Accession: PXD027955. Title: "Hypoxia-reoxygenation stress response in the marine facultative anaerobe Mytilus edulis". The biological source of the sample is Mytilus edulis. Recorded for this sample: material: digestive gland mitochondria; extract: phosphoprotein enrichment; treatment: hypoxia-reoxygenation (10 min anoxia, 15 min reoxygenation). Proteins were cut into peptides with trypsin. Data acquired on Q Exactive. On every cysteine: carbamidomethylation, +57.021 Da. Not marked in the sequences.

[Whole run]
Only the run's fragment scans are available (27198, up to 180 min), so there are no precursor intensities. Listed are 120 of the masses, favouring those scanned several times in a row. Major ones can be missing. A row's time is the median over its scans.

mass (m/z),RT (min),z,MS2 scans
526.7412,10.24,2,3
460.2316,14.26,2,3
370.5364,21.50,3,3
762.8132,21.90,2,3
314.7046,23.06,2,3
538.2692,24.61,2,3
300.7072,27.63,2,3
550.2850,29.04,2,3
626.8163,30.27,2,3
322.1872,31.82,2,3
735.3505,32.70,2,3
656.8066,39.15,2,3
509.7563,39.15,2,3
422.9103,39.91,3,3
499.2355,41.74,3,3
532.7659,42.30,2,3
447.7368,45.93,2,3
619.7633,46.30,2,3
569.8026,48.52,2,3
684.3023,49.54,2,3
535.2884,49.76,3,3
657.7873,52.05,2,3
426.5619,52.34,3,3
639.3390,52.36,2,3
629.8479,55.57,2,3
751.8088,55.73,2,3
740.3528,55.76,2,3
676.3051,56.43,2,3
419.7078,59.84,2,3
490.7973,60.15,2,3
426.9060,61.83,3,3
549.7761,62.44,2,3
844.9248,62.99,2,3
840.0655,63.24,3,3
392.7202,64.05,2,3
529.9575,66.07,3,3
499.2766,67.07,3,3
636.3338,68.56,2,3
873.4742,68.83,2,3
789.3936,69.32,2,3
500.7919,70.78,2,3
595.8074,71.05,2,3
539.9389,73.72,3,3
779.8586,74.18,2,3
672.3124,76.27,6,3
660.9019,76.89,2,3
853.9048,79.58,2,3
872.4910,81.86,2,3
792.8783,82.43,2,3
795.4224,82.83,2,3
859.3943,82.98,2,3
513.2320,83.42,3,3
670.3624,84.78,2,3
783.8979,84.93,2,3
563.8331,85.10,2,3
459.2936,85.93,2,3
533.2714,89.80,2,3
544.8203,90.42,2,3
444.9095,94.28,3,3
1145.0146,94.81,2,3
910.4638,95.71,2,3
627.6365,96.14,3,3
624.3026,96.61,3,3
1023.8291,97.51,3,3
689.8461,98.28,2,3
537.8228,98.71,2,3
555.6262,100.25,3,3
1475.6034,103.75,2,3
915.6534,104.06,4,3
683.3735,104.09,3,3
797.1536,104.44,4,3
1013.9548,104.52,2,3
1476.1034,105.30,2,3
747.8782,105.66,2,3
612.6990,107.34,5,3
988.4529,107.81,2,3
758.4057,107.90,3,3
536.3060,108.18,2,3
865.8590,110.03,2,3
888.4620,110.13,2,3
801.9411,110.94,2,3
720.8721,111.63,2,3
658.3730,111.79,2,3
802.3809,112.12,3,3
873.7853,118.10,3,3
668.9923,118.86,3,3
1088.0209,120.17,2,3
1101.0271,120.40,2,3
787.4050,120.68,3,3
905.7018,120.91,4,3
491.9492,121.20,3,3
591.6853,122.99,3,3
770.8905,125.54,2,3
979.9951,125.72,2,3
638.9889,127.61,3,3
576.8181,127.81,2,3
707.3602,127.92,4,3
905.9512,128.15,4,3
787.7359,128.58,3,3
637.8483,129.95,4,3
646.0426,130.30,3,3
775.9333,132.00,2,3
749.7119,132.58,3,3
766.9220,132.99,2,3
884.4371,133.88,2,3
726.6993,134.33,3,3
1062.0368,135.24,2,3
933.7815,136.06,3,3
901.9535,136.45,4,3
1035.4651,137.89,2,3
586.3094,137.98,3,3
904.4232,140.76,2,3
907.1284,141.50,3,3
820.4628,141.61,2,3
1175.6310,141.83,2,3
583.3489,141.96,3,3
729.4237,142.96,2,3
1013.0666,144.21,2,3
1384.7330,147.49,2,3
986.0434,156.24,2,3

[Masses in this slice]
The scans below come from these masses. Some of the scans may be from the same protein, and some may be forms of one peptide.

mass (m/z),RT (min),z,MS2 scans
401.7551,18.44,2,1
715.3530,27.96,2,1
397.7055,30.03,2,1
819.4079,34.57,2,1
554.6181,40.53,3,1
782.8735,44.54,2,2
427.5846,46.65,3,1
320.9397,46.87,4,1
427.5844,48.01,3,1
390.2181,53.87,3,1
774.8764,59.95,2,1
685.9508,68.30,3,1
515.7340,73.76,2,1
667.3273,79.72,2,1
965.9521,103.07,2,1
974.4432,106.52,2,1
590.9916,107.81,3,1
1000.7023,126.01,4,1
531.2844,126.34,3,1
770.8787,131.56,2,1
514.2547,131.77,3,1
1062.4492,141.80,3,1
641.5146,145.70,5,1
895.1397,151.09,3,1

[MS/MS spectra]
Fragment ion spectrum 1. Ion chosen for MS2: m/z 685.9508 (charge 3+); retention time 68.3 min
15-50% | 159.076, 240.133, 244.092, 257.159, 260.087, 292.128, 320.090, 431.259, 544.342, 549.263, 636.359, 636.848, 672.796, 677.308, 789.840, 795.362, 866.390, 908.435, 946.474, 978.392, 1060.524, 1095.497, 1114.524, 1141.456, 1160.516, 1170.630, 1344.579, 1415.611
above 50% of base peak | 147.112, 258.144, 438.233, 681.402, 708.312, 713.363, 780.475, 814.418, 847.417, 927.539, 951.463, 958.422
Candidates:
  ASGDM(ox)YADDYHTFQYQK - 99%
Ions assigned:
* 147.112 = y1
* 438.233 = y3
* 713.363 = y5
* 951.463 = y7
* 1114.524 = y8
* 1344.579 = y10
* 672.796 = y10(2+)
* 1415.611 = y11
* 708.312 = y11(2+)
* 789.840 = y12(2+)
* 159.076 = b2
* 257.159 = y2-18
* 258.144 = y2-17
* 549.263 = y4-17
* 260.087 = int. SGD
* 292.128 = int. QY
* 320.090 = int. GDM(ox)

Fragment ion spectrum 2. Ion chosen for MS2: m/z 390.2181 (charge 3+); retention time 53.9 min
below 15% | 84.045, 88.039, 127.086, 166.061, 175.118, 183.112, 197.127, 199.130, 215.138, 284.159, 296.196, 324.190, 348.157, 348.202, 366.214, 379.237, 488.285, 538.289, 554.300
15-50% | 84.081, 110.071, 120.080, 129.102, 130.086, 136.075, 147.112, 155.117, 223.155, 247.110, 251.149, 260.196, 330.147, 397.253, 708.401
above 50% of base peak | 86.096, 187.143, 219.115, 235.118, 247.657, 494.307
Candidates:
  M(ox)VTIVDPHLK - 99%
Ions assigned:
* 147.112 = y1
* 260.196 = y2
* 397.253 = y3
* 199.130 = y3(2+)
* 494.307 = y4
* 247.657 = y4(2+)
* 708.401 = y6
* 247.110 = b2
* 348.157 = b3
* 129.102 = y1-18
* 130.086 = y1-17
* 183.112 = b2-64
* 284.159 = b3-64
* 330.147 = b3-18
* 219.115 = a2
* 187.143 = int. TI-28
* 197.127 = int. TI-18
* 215.138 = int. TI
* 223.155 = int. HL-28
* 235.118 = int. PH
* 251.149 = int. HL
* 348.202 = int. PHL
* 84.081 = Imm-K-17
* 86.096 = Imm-L/I
* 88.039 = Imm-D
* 110.071 = Imm-H

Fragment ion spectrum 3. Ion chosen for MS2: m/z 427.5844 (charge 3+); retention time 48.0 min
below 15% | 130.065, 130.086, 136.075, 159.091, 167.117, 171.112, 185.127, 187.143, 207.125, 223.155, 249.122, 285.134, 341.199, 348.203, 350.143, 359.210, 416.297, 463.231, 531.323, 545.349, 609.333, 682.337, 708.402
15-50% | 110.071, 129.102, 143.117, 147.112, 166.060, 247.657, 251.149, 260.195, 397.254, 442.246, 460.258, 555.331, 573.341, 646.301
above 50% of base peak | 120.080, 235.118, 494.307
Against scan 2, the neutral mass is about 112.10 Da heavier. Recurring here: that scan's y1, y2, y3, y4, y4(2+) and y6. Moved by the same mass: that scan's b2 to 359.210 (b3 here), b3 to 460.258 (b4 here).
Candidates:
  KMVTIVDPHLK - 99%
Ions assigned:
* 147.112 = y1
* 260.195 = y2
* 397.254 = y3
* 494.307 = y4
* 247.657 = y4(2+)
* 609.333 = y5
* 708.402 = y6
* 359.210 = b3
* 460.258 = b4
* 573.341 = b5
* 129.102 = y1-18
* 130.086 = y1-17
* 341.199 = b3-18
* 442.246 = b4-18
* 555.331 = b5-18
* 545.349 = a5
* 207.125 = int. PH-28
* 223.155 = int. HL-28
* 235.118 = int. PH
* 251.149 = int. HL
* 348.203 = int. PHL
* 350.143 = int. DPH
* 463.231 = int. DPHL
* 110.071 = Imm-H

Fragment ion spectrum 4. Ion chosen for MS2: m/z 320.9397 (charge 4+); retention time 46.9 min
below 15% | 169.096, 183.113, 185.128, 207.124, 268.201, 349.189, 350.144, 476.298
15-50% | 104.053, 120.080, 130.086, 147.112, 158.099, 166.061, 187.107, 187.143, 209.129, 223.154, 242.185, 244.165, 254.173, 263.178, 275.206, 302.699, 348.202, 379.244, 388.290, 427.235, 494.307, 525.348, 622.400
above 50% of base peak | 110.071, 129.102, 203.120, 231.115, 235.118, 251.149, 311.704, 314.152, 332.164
Candidates:
  MVTIVDPHLKK - 99%
Ions assigned:
* 147.112 = y1
* 275.206 = y2
* 388.290 = y3
* 525.348 = y4
* 263.178 = y4(2+)
* 622.400 = y5
* 311.704 = y5(2+)
* 231.115 = b2
* 332.164 = b3
* 129.102 = y1-18
* 130.086 = y1-17
* 314.152 = b3-18
* 427.235 = b4-18
* 203.120 = a2
* 207.124 = int. PH-28
* 223.154 = int. HL-28
* 235.118 = int. PH
* 242.185 = int. LK
* 251.149 = int. HL
* 348.202 = int. PHL
* 350.144 = int. DPH
* 379.244 = int. HLK
* 476.298 = int. PHLK
* 104.053 = Imm-M
* 110.071 = Imm-H

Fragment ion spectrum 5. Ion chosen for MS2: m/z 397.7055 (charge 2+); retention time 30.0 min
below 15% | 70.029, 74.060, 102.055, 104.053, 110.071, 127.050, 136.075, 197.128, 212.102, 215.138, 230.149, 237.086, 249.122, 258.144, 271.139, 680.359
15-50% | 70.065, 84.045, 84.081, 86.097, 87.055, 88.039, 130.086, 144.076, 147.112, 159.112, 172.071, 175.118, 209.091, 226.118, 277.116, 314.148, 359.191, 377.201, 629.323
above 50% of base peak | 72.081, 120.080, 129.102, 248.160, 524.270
Candidates:
  NGVFETK - 99%
Ions assigned:
* 147.112 = y1
* 248.160 = y2
* 377.201 = y3
* 524.270 = y4
* 680.359 = y6
* 172.071 = b2
* 271.139 = b3
* 129.102 = y1-18
* 130.086 = y1-17
* 230.149 = y2-18
* 359.191 = y3-18
* 87.055 = a1
* 144.076 = a2
* 249.122 = int. FE-28
* 277.116 = int. FE
* 72.081 = Imm-V
* 74.060 = Imm-T
* 84.045 = Imm-E-18
* 84.081 = Imm-K-17
* 102.055 = Imm-E
* 120.080 = Imm-F

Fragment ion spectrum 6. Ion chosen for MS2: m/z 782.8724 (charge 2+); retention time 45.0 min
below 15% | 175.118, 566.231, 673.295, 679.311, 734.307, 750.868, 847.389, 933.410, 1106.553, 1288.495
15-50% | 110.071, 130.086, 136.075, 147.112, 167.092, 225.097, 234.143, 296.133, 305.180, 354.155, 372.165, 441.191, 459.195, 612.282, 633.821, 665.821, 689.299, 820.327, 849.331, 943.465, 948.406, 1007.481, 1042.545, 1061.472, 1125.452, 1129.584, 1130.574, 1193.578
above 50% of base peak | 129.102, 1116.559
Candidates:
  FSHSVDM(ox)INNVASK - 99%
Ions assigned:
* 147.112 = y1
* 234.143 = y2
* 305.180 = y3
* 1007.481 = y9
* 1106.553 = y10
* 1193.578 = y11
* 665.821 = y12(2+)
* 372.165 = b3
* 459.195 = b4
* 673.295 = b6
* 820.327 = b7
* 933.410 = b8
* 129.102 = y1-18
* 130.086 = y1-17
* 1042.545 = y10-64
* 1129.584 = y11-64
* 633.821 = y12-64(2+)
* 354.155 = b3-18
* 441.191 = b4-18
* 750.868 = precursor-64(2+)
* 110.071 = Imm-H

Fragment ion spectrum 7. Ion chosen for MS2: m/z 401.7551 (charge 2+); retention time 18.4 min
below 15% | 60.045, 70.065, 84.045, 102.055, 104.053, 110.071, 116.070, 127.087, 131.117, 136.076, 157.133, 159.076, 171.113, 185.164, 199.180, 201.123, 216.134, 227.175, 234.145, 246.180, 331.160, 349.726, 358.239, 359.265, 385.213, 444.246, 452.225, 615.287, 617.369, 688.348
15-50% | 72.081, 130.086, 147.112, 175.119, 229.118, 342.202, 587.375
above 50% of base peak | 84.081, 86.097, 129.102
Candidates:
  SKDLLVK - 98%
Ions assigned:
* 147.112 = y1
* 246.180 = y2
* 359.265 = y3
* 587.375 = y5
* 358.239 = y6(2+)
* 216.134 = b2
* 331.160 = b3
* 444.246 = b4
* 129.102 = y1-18
* 130.086 = y1-17
* 349.726 = y6-17(2+)
* 60.045 = a1
* 342.202 = int. DLL
* 72.081 = Imm-V
* 84.081 = Imm-K-17
* 86.097 = Imm-L/I

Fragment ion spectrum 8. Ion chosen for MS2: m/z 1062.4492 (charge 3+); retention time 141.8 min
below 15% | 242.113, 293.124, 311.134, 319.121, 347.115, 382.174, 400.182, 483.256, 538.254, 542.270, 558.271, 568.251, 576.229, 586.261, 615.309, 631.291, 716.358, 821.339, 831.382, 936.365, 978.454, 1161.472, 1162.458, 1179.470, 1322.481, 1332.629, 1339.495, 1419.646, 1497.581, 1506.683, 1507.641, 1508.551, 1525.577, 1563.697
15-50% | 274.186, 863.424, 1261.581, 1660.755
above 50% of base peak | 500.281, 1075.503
Candidates:
  NKDGNEYDGWCWPGSSAWPDFTDPEVR - 99%
Ions assigned:
* 274.186 = y2
* 500.281 = y4
* 615.309 = y5
* 716.358 = y6
* 863.424 = y7
* 978.454 = y8
* 1075.503 = y9
* 538.254 = y9(2+)
* 1261.581 = y10
* 631.291 = y10(2+)
* 1332.629 = y11
* 1419.646 = y12
* 1506.683 = y13
* 1563.697 = y14
* 1660.755 = y15
* 821.339 = b7
* 936.365 = b8
* 1179.470 = b10
* 1339.495 = b11
* 1525.577 = b12
* 483.256 = y4-17
* 1161.472 = b10-18
* 1322.481 = b11-17
* 1508.551 = b12-17
* 1497.581 = b26-17(2+)
* 242.113 = int. PGS
* 319.121 = int. WC-28
* 347.115 = int. WC
* 400.182 = int. PGSSA
* 576.229 = int. PDFTD
* 586.261 = int. PGSSAW

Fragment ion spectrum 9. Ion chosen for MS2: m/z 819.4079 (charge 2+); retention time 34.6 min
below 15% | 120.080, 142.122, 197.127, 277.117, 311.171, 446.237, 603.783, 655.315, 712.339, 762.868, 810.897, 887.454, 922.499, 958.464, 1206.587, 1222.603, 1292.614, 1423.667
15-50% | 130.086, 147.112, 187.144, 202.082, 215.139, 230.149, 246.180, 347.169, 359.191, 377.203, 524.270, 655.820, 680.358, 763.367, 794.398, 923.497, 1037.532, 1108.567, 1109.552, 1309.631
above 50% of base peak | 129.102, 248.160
Relative to scan 5, the neutral mass is about 843.40 Da heavier. The peaks in common include scan 5's y1, y2, y3, y4 and y6.
Candidates:
  LTNSNADKNGVFETK - 99%
Ions assigned:
* 147.112 = y1
* 248.160 = y2
* 377.203 = y3
* 524.270 = y4
* 680.358 = y6
* 794.398 = y7
* 922.499 = y8
* 1037.532 = y9
* 1108.567 = y10
* 1222.603 = y11
* 1309.631 = y12
* 655.315 = y12(2+)
* 1423.667 = y13
* 712.339 = y13(2+)
* 762.868 = y14(2+)
* 215.139 = b2
* 958.464 = b9
* 129.102 = y1-18
* 130.086 = y1-17
* 230.149 = y2-18
* 359.191 = y3-18
* 1292.614 = y12-17
* 197.127 = b2-18
* 311.171 = b3-18
* 187.144 = a2
* 810.897 = precursor-17(2+)
* 202.082 = int. NS
* 277.117 = int. FE
* 120.080 = Imm-F
* 655.820 = y12(2+) M+1

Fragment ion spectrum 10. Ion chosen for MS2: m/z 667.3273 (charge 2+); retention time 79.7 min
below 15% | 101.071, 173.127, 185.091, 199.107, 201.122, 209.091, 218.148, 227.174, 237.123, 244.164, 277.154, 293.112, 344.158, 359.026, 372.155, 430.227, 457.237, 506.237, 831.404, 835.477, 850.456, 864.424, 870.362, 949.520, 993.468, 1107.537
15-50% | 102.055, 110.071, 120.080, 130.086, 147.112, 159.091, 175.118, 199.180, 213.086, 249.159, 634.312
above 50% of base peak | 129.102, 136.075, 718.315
Candidates:
  EPYLLPDNNMK - 99%
Ions assigned:
* 147.112 = y1
* 506.237 = y4
* 718.315 = y6
* 831.404 = y7
* 1107.537 = y9
* 129.102 = y1-18
* 130.086 = y1-17
* 209.091 = b2-18
* 372.155 = b3-18
* 102.055 = a1
* 199.107 = a2
* 136.075 = Imm-Y

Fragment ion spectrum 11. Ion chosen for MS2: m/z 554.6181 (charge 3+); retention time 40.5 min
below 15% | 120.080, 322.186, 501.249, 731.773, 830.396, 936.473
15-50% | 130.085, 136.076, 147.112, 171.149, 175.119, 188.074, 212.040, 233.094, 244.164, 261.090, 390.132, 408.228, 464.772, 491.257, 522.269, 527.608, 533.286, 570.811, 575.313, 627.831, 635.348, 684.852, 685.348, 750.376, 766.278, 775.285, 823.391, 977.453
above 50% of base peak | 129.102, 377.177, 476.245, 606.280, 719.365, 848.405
Candidates:
  RREPYLLPDNNM(ox)K - 99%
Ions assigned:
* 147.112 = y1
* 408.228 = b6(2+)
* 464.772 = b7(2+)
* 570.811 = b9(2+)
* 627.831 = b10(2+)
* 684.852 = b11(2+)
* 129.102 = y1-18
* 130.085 = y1-17
* 533.286 = precursor-64(3+)
* 136.076 = Imm-Y
* 685.348 = b11(2+) M+1

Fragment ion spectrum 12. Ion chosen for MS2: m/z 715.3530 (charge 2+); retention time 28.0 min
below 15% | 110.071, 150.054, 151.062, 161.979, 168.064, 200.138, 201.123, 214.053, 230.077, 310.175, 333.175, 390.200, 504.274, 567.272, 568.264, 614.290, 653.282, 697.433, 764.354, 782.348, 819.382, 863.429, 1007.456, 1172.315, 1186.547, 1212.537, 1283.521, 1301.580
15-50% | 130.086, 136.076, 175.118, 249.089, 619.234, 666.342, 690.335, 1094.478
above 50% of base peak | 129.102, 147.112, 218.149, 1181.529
Candidates:
  KDDNYKVYADAK - 99%
Ions assigned:
* 147.112 = y1
* 218.149 = y2
* 333.175 = y3
* 567.272 = y5
* 666.342 = y6
* 1301.580 = y11
* 764.354 = b6
* 863.429 = b7
* 1212.537 = b10
* 129.102 = y1-18
* 130.086 = y1-17
* 200.138 = y2-18
* 201.123 = y2-17
* 619.234 = b5-17
* 230.077 = int. DN
* 136.076 = Imm-Y

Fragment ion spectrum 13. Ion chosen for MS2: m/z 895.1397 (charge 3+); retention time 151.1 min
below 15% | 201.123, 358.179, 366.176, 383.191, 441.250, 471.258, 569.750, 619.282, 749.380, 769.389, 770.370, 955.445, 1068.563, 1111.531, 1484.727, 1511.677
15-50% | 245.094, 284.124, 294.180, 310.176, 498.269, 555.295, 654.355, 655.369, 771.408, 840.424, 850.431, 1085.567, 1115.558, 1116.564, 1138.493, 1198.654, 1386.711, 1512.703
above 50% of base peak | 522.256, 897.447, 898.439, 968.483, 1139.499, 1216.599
Candidates:
  VSNPM(ox)LLSLNLVGITFAGADVGGFFK - 99%
Ions assigned:
* 294.180 = y2
* 441.250 = y3
* 498.269 = y4
* 555.295 = y5
* 654.355 = y6
* 769.389 = y7
* 840.424 = y8
* 897.447 = y9
* 968.483 = y10
* 1115.558 = y11
* 1216.599 = y12
* 1386.711 = y14
* 771.408 = b7
* 1085.567 = b10
* 1198.654 = b11
* 284.124 = b3-17
* 201.123 = int. LS
* 245.094 = int. PM(ox)
* 358.179 = int. PM(ox)L

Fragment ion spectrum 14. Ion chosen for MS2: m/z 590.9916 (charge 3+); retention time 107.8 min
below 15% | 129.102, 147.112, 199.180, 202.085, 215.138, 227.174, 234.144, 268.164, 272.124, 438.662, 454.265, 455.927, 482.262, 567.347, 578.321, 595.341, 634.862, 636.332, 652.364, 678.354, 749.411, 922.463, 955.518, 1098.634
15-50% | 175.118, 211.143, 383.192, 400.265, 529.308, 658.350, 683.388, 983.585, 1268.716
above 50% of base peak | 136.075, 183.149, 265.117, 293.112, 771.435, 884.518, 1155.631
Candidates: no confident match

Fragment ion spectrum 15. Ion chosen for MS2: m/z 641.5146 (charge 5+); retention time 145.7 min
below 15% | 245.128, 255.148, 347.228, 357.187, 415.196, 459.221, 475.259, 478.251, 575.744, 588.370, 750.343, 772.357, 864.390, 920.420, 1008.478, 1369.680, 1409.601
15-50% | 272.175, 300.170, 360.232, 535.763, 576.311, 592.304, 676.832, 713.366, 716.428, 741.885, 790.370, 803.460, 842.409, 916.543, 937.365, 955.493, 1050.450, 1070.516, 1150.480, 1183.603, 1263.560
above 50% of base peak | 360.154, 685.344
Candidates:
  NVDANMDKFDIPFDVIWLDIEHTDGKR - 90%
Ions assigned:
* 360.232 = y3
* 475.259 = y4
* 576.311 = y5
* 713.366 = y6
* 357.187 = y6(2+)
* 842.409 = y7
* 955.493 = y8
* 478.251 = y8(2+)
* 1070.516 = y9
* 535.763 = y9(2+)
* 1183.603 = y10
* 592.304 = y10(2+)
* 1369.680 = y11
* 685.344 = y11(2+)
* 741.885 = y12(2+)
* 1150.480 = b10
* 575.744 = b10(2+)
* 1263.560 = b11
* 676.832 = y11-17(2+)
* 245.128 = int. PF
* 272.175 = int. IW-28
* 300.170 = int. IW
* 360.154 = int. PFD
* 415.196 = int. WLD
* 459.221 = int. PFDV
Probable second peptide in the scan: QLSFAENFALSGAAAVISK (3+, m/z 642.01): y3 347.228, y6 588.370, y8 716.428, b7 790.370, y9 803.460, y10 916.543, b9 1008.478

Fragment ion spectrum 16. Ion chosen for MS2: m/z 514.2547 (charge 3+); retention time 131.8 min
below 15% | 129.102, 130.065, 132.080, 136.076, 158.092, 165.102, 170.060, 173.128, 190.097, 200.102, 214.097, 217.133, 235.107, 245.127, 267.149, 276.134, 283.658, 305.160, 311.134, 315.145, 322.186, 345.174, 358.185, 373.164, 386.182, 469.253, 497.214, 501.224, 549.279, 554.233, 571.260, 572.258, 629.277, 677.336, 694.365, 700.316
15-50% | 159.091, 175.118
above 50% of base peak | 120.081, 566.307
Candidates:
  WWQAGAFQPFFR - 99%
Ions assigned:
* 175.118 = y1
* 322.186 = y2
* 469.253 = y3
* 566.307 = y4
* 283.658 = y4(2+)
* 694.365 = y5
* 373.164 = b2
* 501.224 = b3
* 572.258 = b4
* 629.277 = b5
* 700.316 = b6
* 158.092 = y1-17
* 305.160 = y2-17
* 549.279 = y4-17
* 677.336 = y5-17
* 345.174 = a2
* 200.102 = int. QA
* 217.133 = int. PF-28
* 245.127 = int. PF
* 276.134 = int. FQ
* 315.145 = int. WQ
* 386.182 = int. WQA
* 120.081 = Imm-F
* 159.091 = Imm-W

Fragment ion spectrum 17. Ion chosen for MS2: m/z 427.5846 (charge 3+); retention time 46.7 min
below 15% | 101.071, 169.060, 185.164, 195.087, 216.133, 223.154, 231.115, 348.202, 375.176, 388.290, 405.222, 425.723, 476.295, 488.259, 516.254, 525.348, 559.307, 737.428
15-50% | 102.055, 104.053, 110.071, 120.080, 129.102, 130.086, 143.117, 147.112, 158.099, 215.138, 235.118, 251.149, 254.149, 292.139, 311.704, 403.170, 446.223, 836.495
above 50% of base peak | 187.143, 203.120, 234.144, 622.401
The same neutral mass as scan 4, at another charge and at about the same time. The peaks in common include that scan's b2, y1, y3, y4, y5 and y5(2+).
Candidates:
  MVTIVDPHLKK - 99%
Ions assigned:
* 147.112 = y1
* 388.290 = y3
* 525.348 = y4
* 622.401 = y5
* 311.704 = y5(2+)
* 737.428 = y6
* 836.495 = y7
* 231.115 = b2
* 129.102 = y1-18
* 130.086 = y1-17
* 559.307 = b10-17(2+)
* 203.120 = a2
* 348.202 = int. PHL
* 476.295 = int. PHLK
* 104.053 = Imm-M
* 110.071 = Imm-H

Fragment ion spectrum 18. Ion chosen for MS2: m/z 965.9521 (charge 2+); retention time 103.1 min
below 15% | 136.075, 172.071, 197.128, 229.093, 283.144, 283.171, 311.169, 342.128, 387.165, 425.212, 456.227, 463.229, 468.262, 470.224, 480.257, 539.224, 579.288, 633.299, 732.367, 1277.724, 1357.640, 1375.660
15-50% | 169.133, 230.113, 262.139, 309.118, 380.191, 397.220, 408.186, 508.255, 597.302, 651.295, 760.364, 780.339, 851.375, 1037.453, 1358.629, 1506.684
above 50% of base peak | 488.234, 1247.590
Candidates:
  NGGPVMQPLWAEYPEDK - 99%
Ions assigned:
* 262.139 = y2
* 488.234 = y4
* 651.295 = y5
* 780.339 = y6
* 851.375 = y7
* 1037.453 = y8
* 1247.590 = y10
* 1375.660 = y11
* 1506.684 = y12
* 172.071 = b2
* 229.093 = b3
* 425.212 = b5
* 470.224 = y4-18
* 1357.640 = y11-18
* 1358.629 = y11-17
* 309.118 = b4-17
* 408.186 = b5-17
* 539.224 = b6-17
* 397.220 = a5
* 169.133 = int. PV-28
* 197.128 = int. PV
* 311.169 = int. GGPV
* 342.128 = int. PED
* 387.165 = int. WAE
* 456.227 = int. PVMQ
* 468.262 = int. PLWA
* 597.302 = int. PLWAE
* 760.364 = int. PLWAEY
* 136.075 = Imm-Y

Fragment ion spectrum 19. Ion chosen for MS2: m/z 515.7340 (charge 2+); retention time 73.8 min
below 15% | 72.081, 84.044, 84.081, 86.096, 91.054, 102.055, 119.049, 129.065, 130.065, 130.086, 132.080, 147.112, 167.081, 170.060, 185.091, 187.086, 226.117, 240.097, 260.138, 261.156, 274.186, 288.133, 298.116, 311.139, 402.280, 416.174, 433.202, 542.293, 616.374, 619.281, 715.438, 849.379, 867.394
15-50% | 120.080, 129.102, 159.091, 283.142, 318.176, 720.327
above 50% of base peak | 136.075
Candidates:
  YFTWDGNK - 99%
Ions assigned:
* 147.112 = y1
* 261.156 = y2
* 318.176 = y3
* 433.202 = y4
* 619.281 = y5
* 720.327 = y6
* 867.394 = y7
* 311.139 = b2
* 129.102 = y1-18
* 130.086 = y1-17
* 416.174 = y4-17
* 849.379 = y7-18
* 283.142 = a2
* 260.138 = int. TW-28
* 288.133 = int. TW
* 84.081 = Imm-K-17
* 120.080 = Imm-F
* 136.075 = Imm-Y
* 159.091 = Imm-W

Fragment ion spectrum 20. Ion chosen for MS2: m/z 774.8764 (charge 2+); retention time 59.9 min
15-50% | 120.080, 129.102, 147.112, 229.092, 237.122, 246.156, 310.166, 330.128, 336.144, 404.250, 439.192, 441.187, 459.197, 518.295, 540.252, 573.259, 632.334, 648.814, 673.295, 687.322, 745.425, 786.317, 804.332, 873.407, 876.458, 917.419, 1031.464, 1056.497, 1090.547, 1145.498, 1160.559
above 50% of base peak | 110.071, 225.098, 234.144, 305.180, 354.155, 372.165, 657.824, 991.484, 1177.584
Relative to scan 6, the neutral mass is about 15.99 Da lighter. The peaks in common include scan 6's b3, b4, b6, y1, y2 and y3. Moved by the same mass: that scan's b7 to 804.332, b8 to 917.419, y9 to 991.484, y10 to 1090.547, y11 to 1177.584.
Candidates:
  FSHSVDMINNVASK - 99%
Ions assigned:
* 147.112 = y1
* 234.144 = y2
* 305.180 = y3
* 404.250 = y4
* 518.295 = y5
* 632.334 = y6
* 745.425 = y7
* 876.458 = y8
* 991.484 = y9
* 1090.547 = y10
* 1177.584 = y11
* 657.824 = y12(2+)
* 372.165 = b3
* 459.197 = b4
* 673.295 = b6
* 804.332 = b7
* 917.419 = b8
* 1031.464 = b9
* 1145.498 = b10
* 573.259 = b10(2+)
* 129.102 = y1-18
* 1160.559 = y11-17
* 648.814 = y12-18(2+)
* 354.155 = b3-18
* 441.187 = b4-18
* 540.252 = b5-18
* 786.317 = b7-18
* 225.098 = int. SH
* 229.092 = int. NN
* 439.192 = int. HSVD
* 110.071 = Imm-H
* 120.080 = Imm-F

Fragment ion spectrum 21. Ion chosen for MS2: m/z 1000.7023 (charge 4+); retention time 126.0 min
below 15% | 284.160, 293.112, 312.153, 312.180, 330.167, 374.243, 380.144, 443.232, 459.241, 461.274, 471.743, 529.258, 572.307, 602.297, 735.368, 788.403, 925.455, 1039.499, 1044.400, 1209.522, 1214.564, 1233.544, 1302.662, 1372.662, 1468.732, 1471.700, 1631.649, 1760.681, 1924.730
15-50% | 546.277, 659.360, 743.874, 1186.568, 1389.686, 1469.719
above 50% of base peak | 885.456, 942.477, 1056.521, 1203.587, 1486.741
Candidates:
  FLLSEYEGSTNDLHTWNDM(ox)NEPSVFNGPEISFHR at M+1 - 60%
  FLLSEYEGSTN(deam)DLHTWNDM(ox)NEPSVFNGPEISFHR - 10%
  FLLSEYEGSTNDLHTWN(deam)DM(ox)NEPSVFNGPEISFHR - 10%
  FLLSEYEGSTNDLHTWNDM(ox)N(deam)EPSVFNGPEISFHR - 5%
Ions assigned for the first candidate:
* 312.180 = y2
* 459.241 = y3
* 546.277 = y4
* 659.360 = y5
* 788.403 = y6
* 885.456 = y7
* 443.232 = y7(2+)
* 942.477 = y8
* 471.743 = y8(2+)
* 1056.521 = y9
* 1203.587 = y10
* 602.297 = y10(2+)
* 1302.662 = y11
* 1389.686 = y12
* 1486.741 = y13
* 743.874 = y13(2+)
* 374.243 = b3
* 461.274 = b4
* 925.455 = y8-17
* 1039.499 = y9-17
* 1186.568 = y10-17
* 1372.662 = y12-17
* 1468.732 = y13-18
* 1469.719 = y13-17
* 572.307 = b5-18
* 735.368 = b6-18
* 284.160 = int. PSV
* 293.112 = int. EY
* 312.153 = int. LSE-18
* 330.167 = int. LSE
* 380.144 = int. SEY

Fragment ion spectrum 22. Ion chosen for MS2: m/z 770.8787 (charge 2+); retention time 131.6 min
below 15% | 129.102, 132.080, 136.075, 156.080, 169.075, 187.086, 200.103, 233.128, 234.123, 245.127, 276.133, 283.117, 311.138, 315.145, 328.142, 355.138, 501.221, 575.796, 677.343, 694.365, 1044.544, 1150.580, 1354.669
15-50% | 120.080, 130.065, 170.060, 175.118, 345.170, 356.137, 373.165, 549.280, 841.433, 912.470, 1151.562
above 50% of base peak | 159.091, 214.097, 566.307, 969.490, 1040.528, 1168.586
Same neutral mass as scan 16, at another charge and at about the same time. The peaks in common include that scan's b2, b3, y1, y4 and y5.
Candidates:
  WWQAGAFQPFFR - 99%
Ions assigned:
* 175.118 = y1
* 566.307 = y4
* 694.365 = y5
* 841.433 = y6
* 912.470 = y7
* 969.490 = y8
* 1040.528 = y9
* 1168.586 = y10
* 1354.669 = y11
* 373.165 = b2
* 501.221 = b3
* 549.280 = y4-17
* 677.343 = y5-17
* 1151.562 = y10-17
* 345.170 = a2
* 200.103 = int. QA
* 245.127 = int. PF
* 276.133 = int. FQ
* 315.145 = int. WQ
* 120.080 = Imm-F
* 159.091 = Imm-W

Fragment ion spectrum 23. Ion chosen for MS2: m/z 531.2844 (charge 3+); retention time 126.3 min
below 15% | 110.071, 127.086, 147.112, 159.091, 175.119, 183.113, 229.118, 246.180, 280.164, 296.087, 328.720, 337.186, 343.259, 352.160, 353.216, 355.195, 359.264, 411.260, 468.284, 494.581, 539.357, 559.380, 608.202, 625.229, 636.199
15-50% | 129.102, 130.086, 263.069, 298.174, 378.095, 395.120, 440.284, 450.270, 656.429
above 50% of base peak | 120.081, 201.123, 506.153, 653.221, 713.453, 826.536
Candidates:
  M(ox)DDQFLIGPSLLVK - 99%
Ions assigned:
* 147.112 = y1
* 246.180 = y2
* 359.264 = y3
* 559.380 = y5
* 656.429 = y6
* 328.720 = y6(2+)
* 713.453 = y7
* 826.536 = y8
* 263.069 = b2
* 378.095 = b3
* 506.153 = b4
* 653.221 = b5
* 129.102 = y1-18
* 130.086 = y1-17
* 636.199 = b5-17
* 625.229 = a5
* 183.113 = int. SL-18
* 201.123 = int. SL
* 280.164 = int. PSL-18
* 298.174 = int. PSL
* 355.195 = int. IGPS
* 411.260 = int. PSLL
* 120.081 = Imm-F

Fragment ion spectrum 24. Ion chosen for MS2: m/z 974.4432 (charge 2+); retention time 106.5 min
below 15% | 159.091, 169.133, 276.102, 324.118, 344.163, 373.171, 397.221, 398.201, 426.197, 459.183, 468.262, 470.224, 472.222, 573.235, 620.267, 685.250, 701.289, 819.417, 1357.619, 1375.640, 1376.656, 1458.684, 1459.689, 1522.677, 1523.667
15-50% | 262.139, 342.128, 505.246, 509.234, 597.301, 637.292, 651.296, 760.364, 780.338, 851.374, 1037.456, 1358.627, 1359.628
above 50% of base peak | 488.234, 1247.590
Relative to scan 18, the neutral mass is about 16.98 Da heavier. Recurring here: scan 18's y2, y4, y5, y6, y7, y8, y10 and y11.
Candidates:
  N(deam)GGPVM(ox)QPLWAEYPEDK - 95%
Ions assigned:
* 262.139 = y2
* 488.234 = y4
* 651.296 = y5
* 780.338 = y6
* 851.374 = y7
* 1037.456 = y8
* 1247.590 = y10
* 1375.640 = y11
* 1522.677 = y12
* 426.197 = b5
* 573.235 = b6
* 701.289 = b7
* 373.171 = y3-18
* 470.224 = y4-18
* 1358.627 = y11-17
* 1458.684 = y12-64
* 509.234 = b6-64
* 637.292 = b7-64
* 398.201 = a5
* 276.102 = int. M(ox)Q
* 324.118 = int. PED-18
* 342.128 = int. PED
* 344.163 = int. PVM(ox)
* 397.221 = int. PLW
* 468.262 = int. PLWA
* 472.222 = int. PVM(ox)Q
* 597.301 = int. PLWAE
* 760.364 = int. PLWAEY
* 159.091 = Imm-W
* 1359.628 = y11-17 M+1
* 1459.689 = y12-64 M+1

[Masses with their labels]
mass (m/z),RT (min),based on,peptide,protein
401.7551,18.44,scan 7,SKDLLVK,Glucosidase II subunit alpha (A0A8S3QER1)
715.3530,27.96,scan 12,KDDNYKVYADAK,Glucosidase II subunit alpha (A0A8S3QER1)
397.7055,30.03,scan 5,NGVFETK,Glucosidase II subunit alpha (A0A8S3QER1)
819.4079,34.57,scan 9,LTNSNADKNGVFETK,Glucosidase II subunit alpha (A0A8S3QER1)
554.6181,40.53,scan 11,RREPYLLPDNNM(ox)K,Glucosidase II subunit alpha (A0A8S3QER1)
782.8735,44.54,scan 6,FSHSVDM(ox)INNVASK,Glucosidase II subunit alpha (A0A8S3QER1)
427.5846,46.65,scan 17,MVTIVDPHLKK,Glucosidase II subunit alpha (A0A8S3QER1)
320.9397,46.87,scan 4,MVTIVDPHLKK,Glucosidase II subunit alpha (A0A8S3QER1)
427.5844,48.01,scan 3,KMVTIVDPHLK,Glucosidase II subunit alpha (A0A8S3QER1)
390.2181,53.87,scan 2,M(ox)VTIVDPHLK,Glucosidase II subunit alpha (A0A8S3QER1)
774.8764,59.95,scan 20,FSHSVDMINNVASK,Glucosidase II subunit alpha (A0A8S3QER1)
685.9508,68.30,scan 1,ASGDM(ox)YADDYHTFQYQK,Glucosidase II subunit alpha (A0A8S3QER1)
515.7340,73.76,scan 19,YFTWDGNK,Glucosidase II subunit alpha (A0A8S3QER1)
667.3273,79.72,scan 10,EPYLLPDNNMK,Glucosidase II subunit alpha (A0A8S3QER1)
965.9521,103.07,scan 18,NGGPVMQPLWAEYPEDK,Glucosidase II subunit alpha (A0A8S3QER1)
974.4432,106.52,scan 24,N(deam)GGPVM(ox)QPLWAEYPEDK,Glucosidase II subunit alpha (A0A8S3QER1)
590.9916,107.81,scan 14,not assigned,-
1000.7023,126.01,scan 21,FLLSEYEGSTNDLHTWNDM(ox)NEPSVFNGPEISFHR at M+1 (modification uncertain),Glucosidase II subunit alpha (A0A8S3QER1)
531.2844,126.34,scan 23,M(ox)DDQFLIGPSLLVK,Glucosidase II subunit alpha (A0A8S3QER1)
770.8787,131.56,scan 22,WWQAGAFQPFFR,Glucosidase II subunit alpha (A0A8S3QER1)
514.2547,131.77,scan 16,WWQAGAFQPFFR,Glucosidase II subunit alpha (A0A8S3QER1)
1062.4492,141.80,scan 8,NKDGNEYDGWCWPGSSAWPDFTDPEVR,Glucosidase II subunit alpha (A0A8S3QER1)
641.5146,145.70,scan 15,NVDANMDKFDIPFDVIWLDIEHTDGKR,Glucosidase II subunit alpha (A0A8S3QER1)
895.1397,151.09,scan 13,VSNPM(ox)LLSLNLVGITFAGADVGGFFK,Glucosidase II subunit alpha (A0A8S3QER1)

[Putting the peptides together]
- Scans 1, 2, 3, 4, 5, 6, 7, 8, 9, 10, 11, 12, 13, 15, 16, 17, 18, 19, 20, 21, 22, 23 and 24: 19 peptides of Glucosidase II subunit alpha (MEDL_10364, A0A8S3QER1). These scans cover residues 382-430, 433-489, 496-529, 599-624, 634-645, 654-666, 692-708, 713-726, 800-816 and 831-845 of its 903 residues.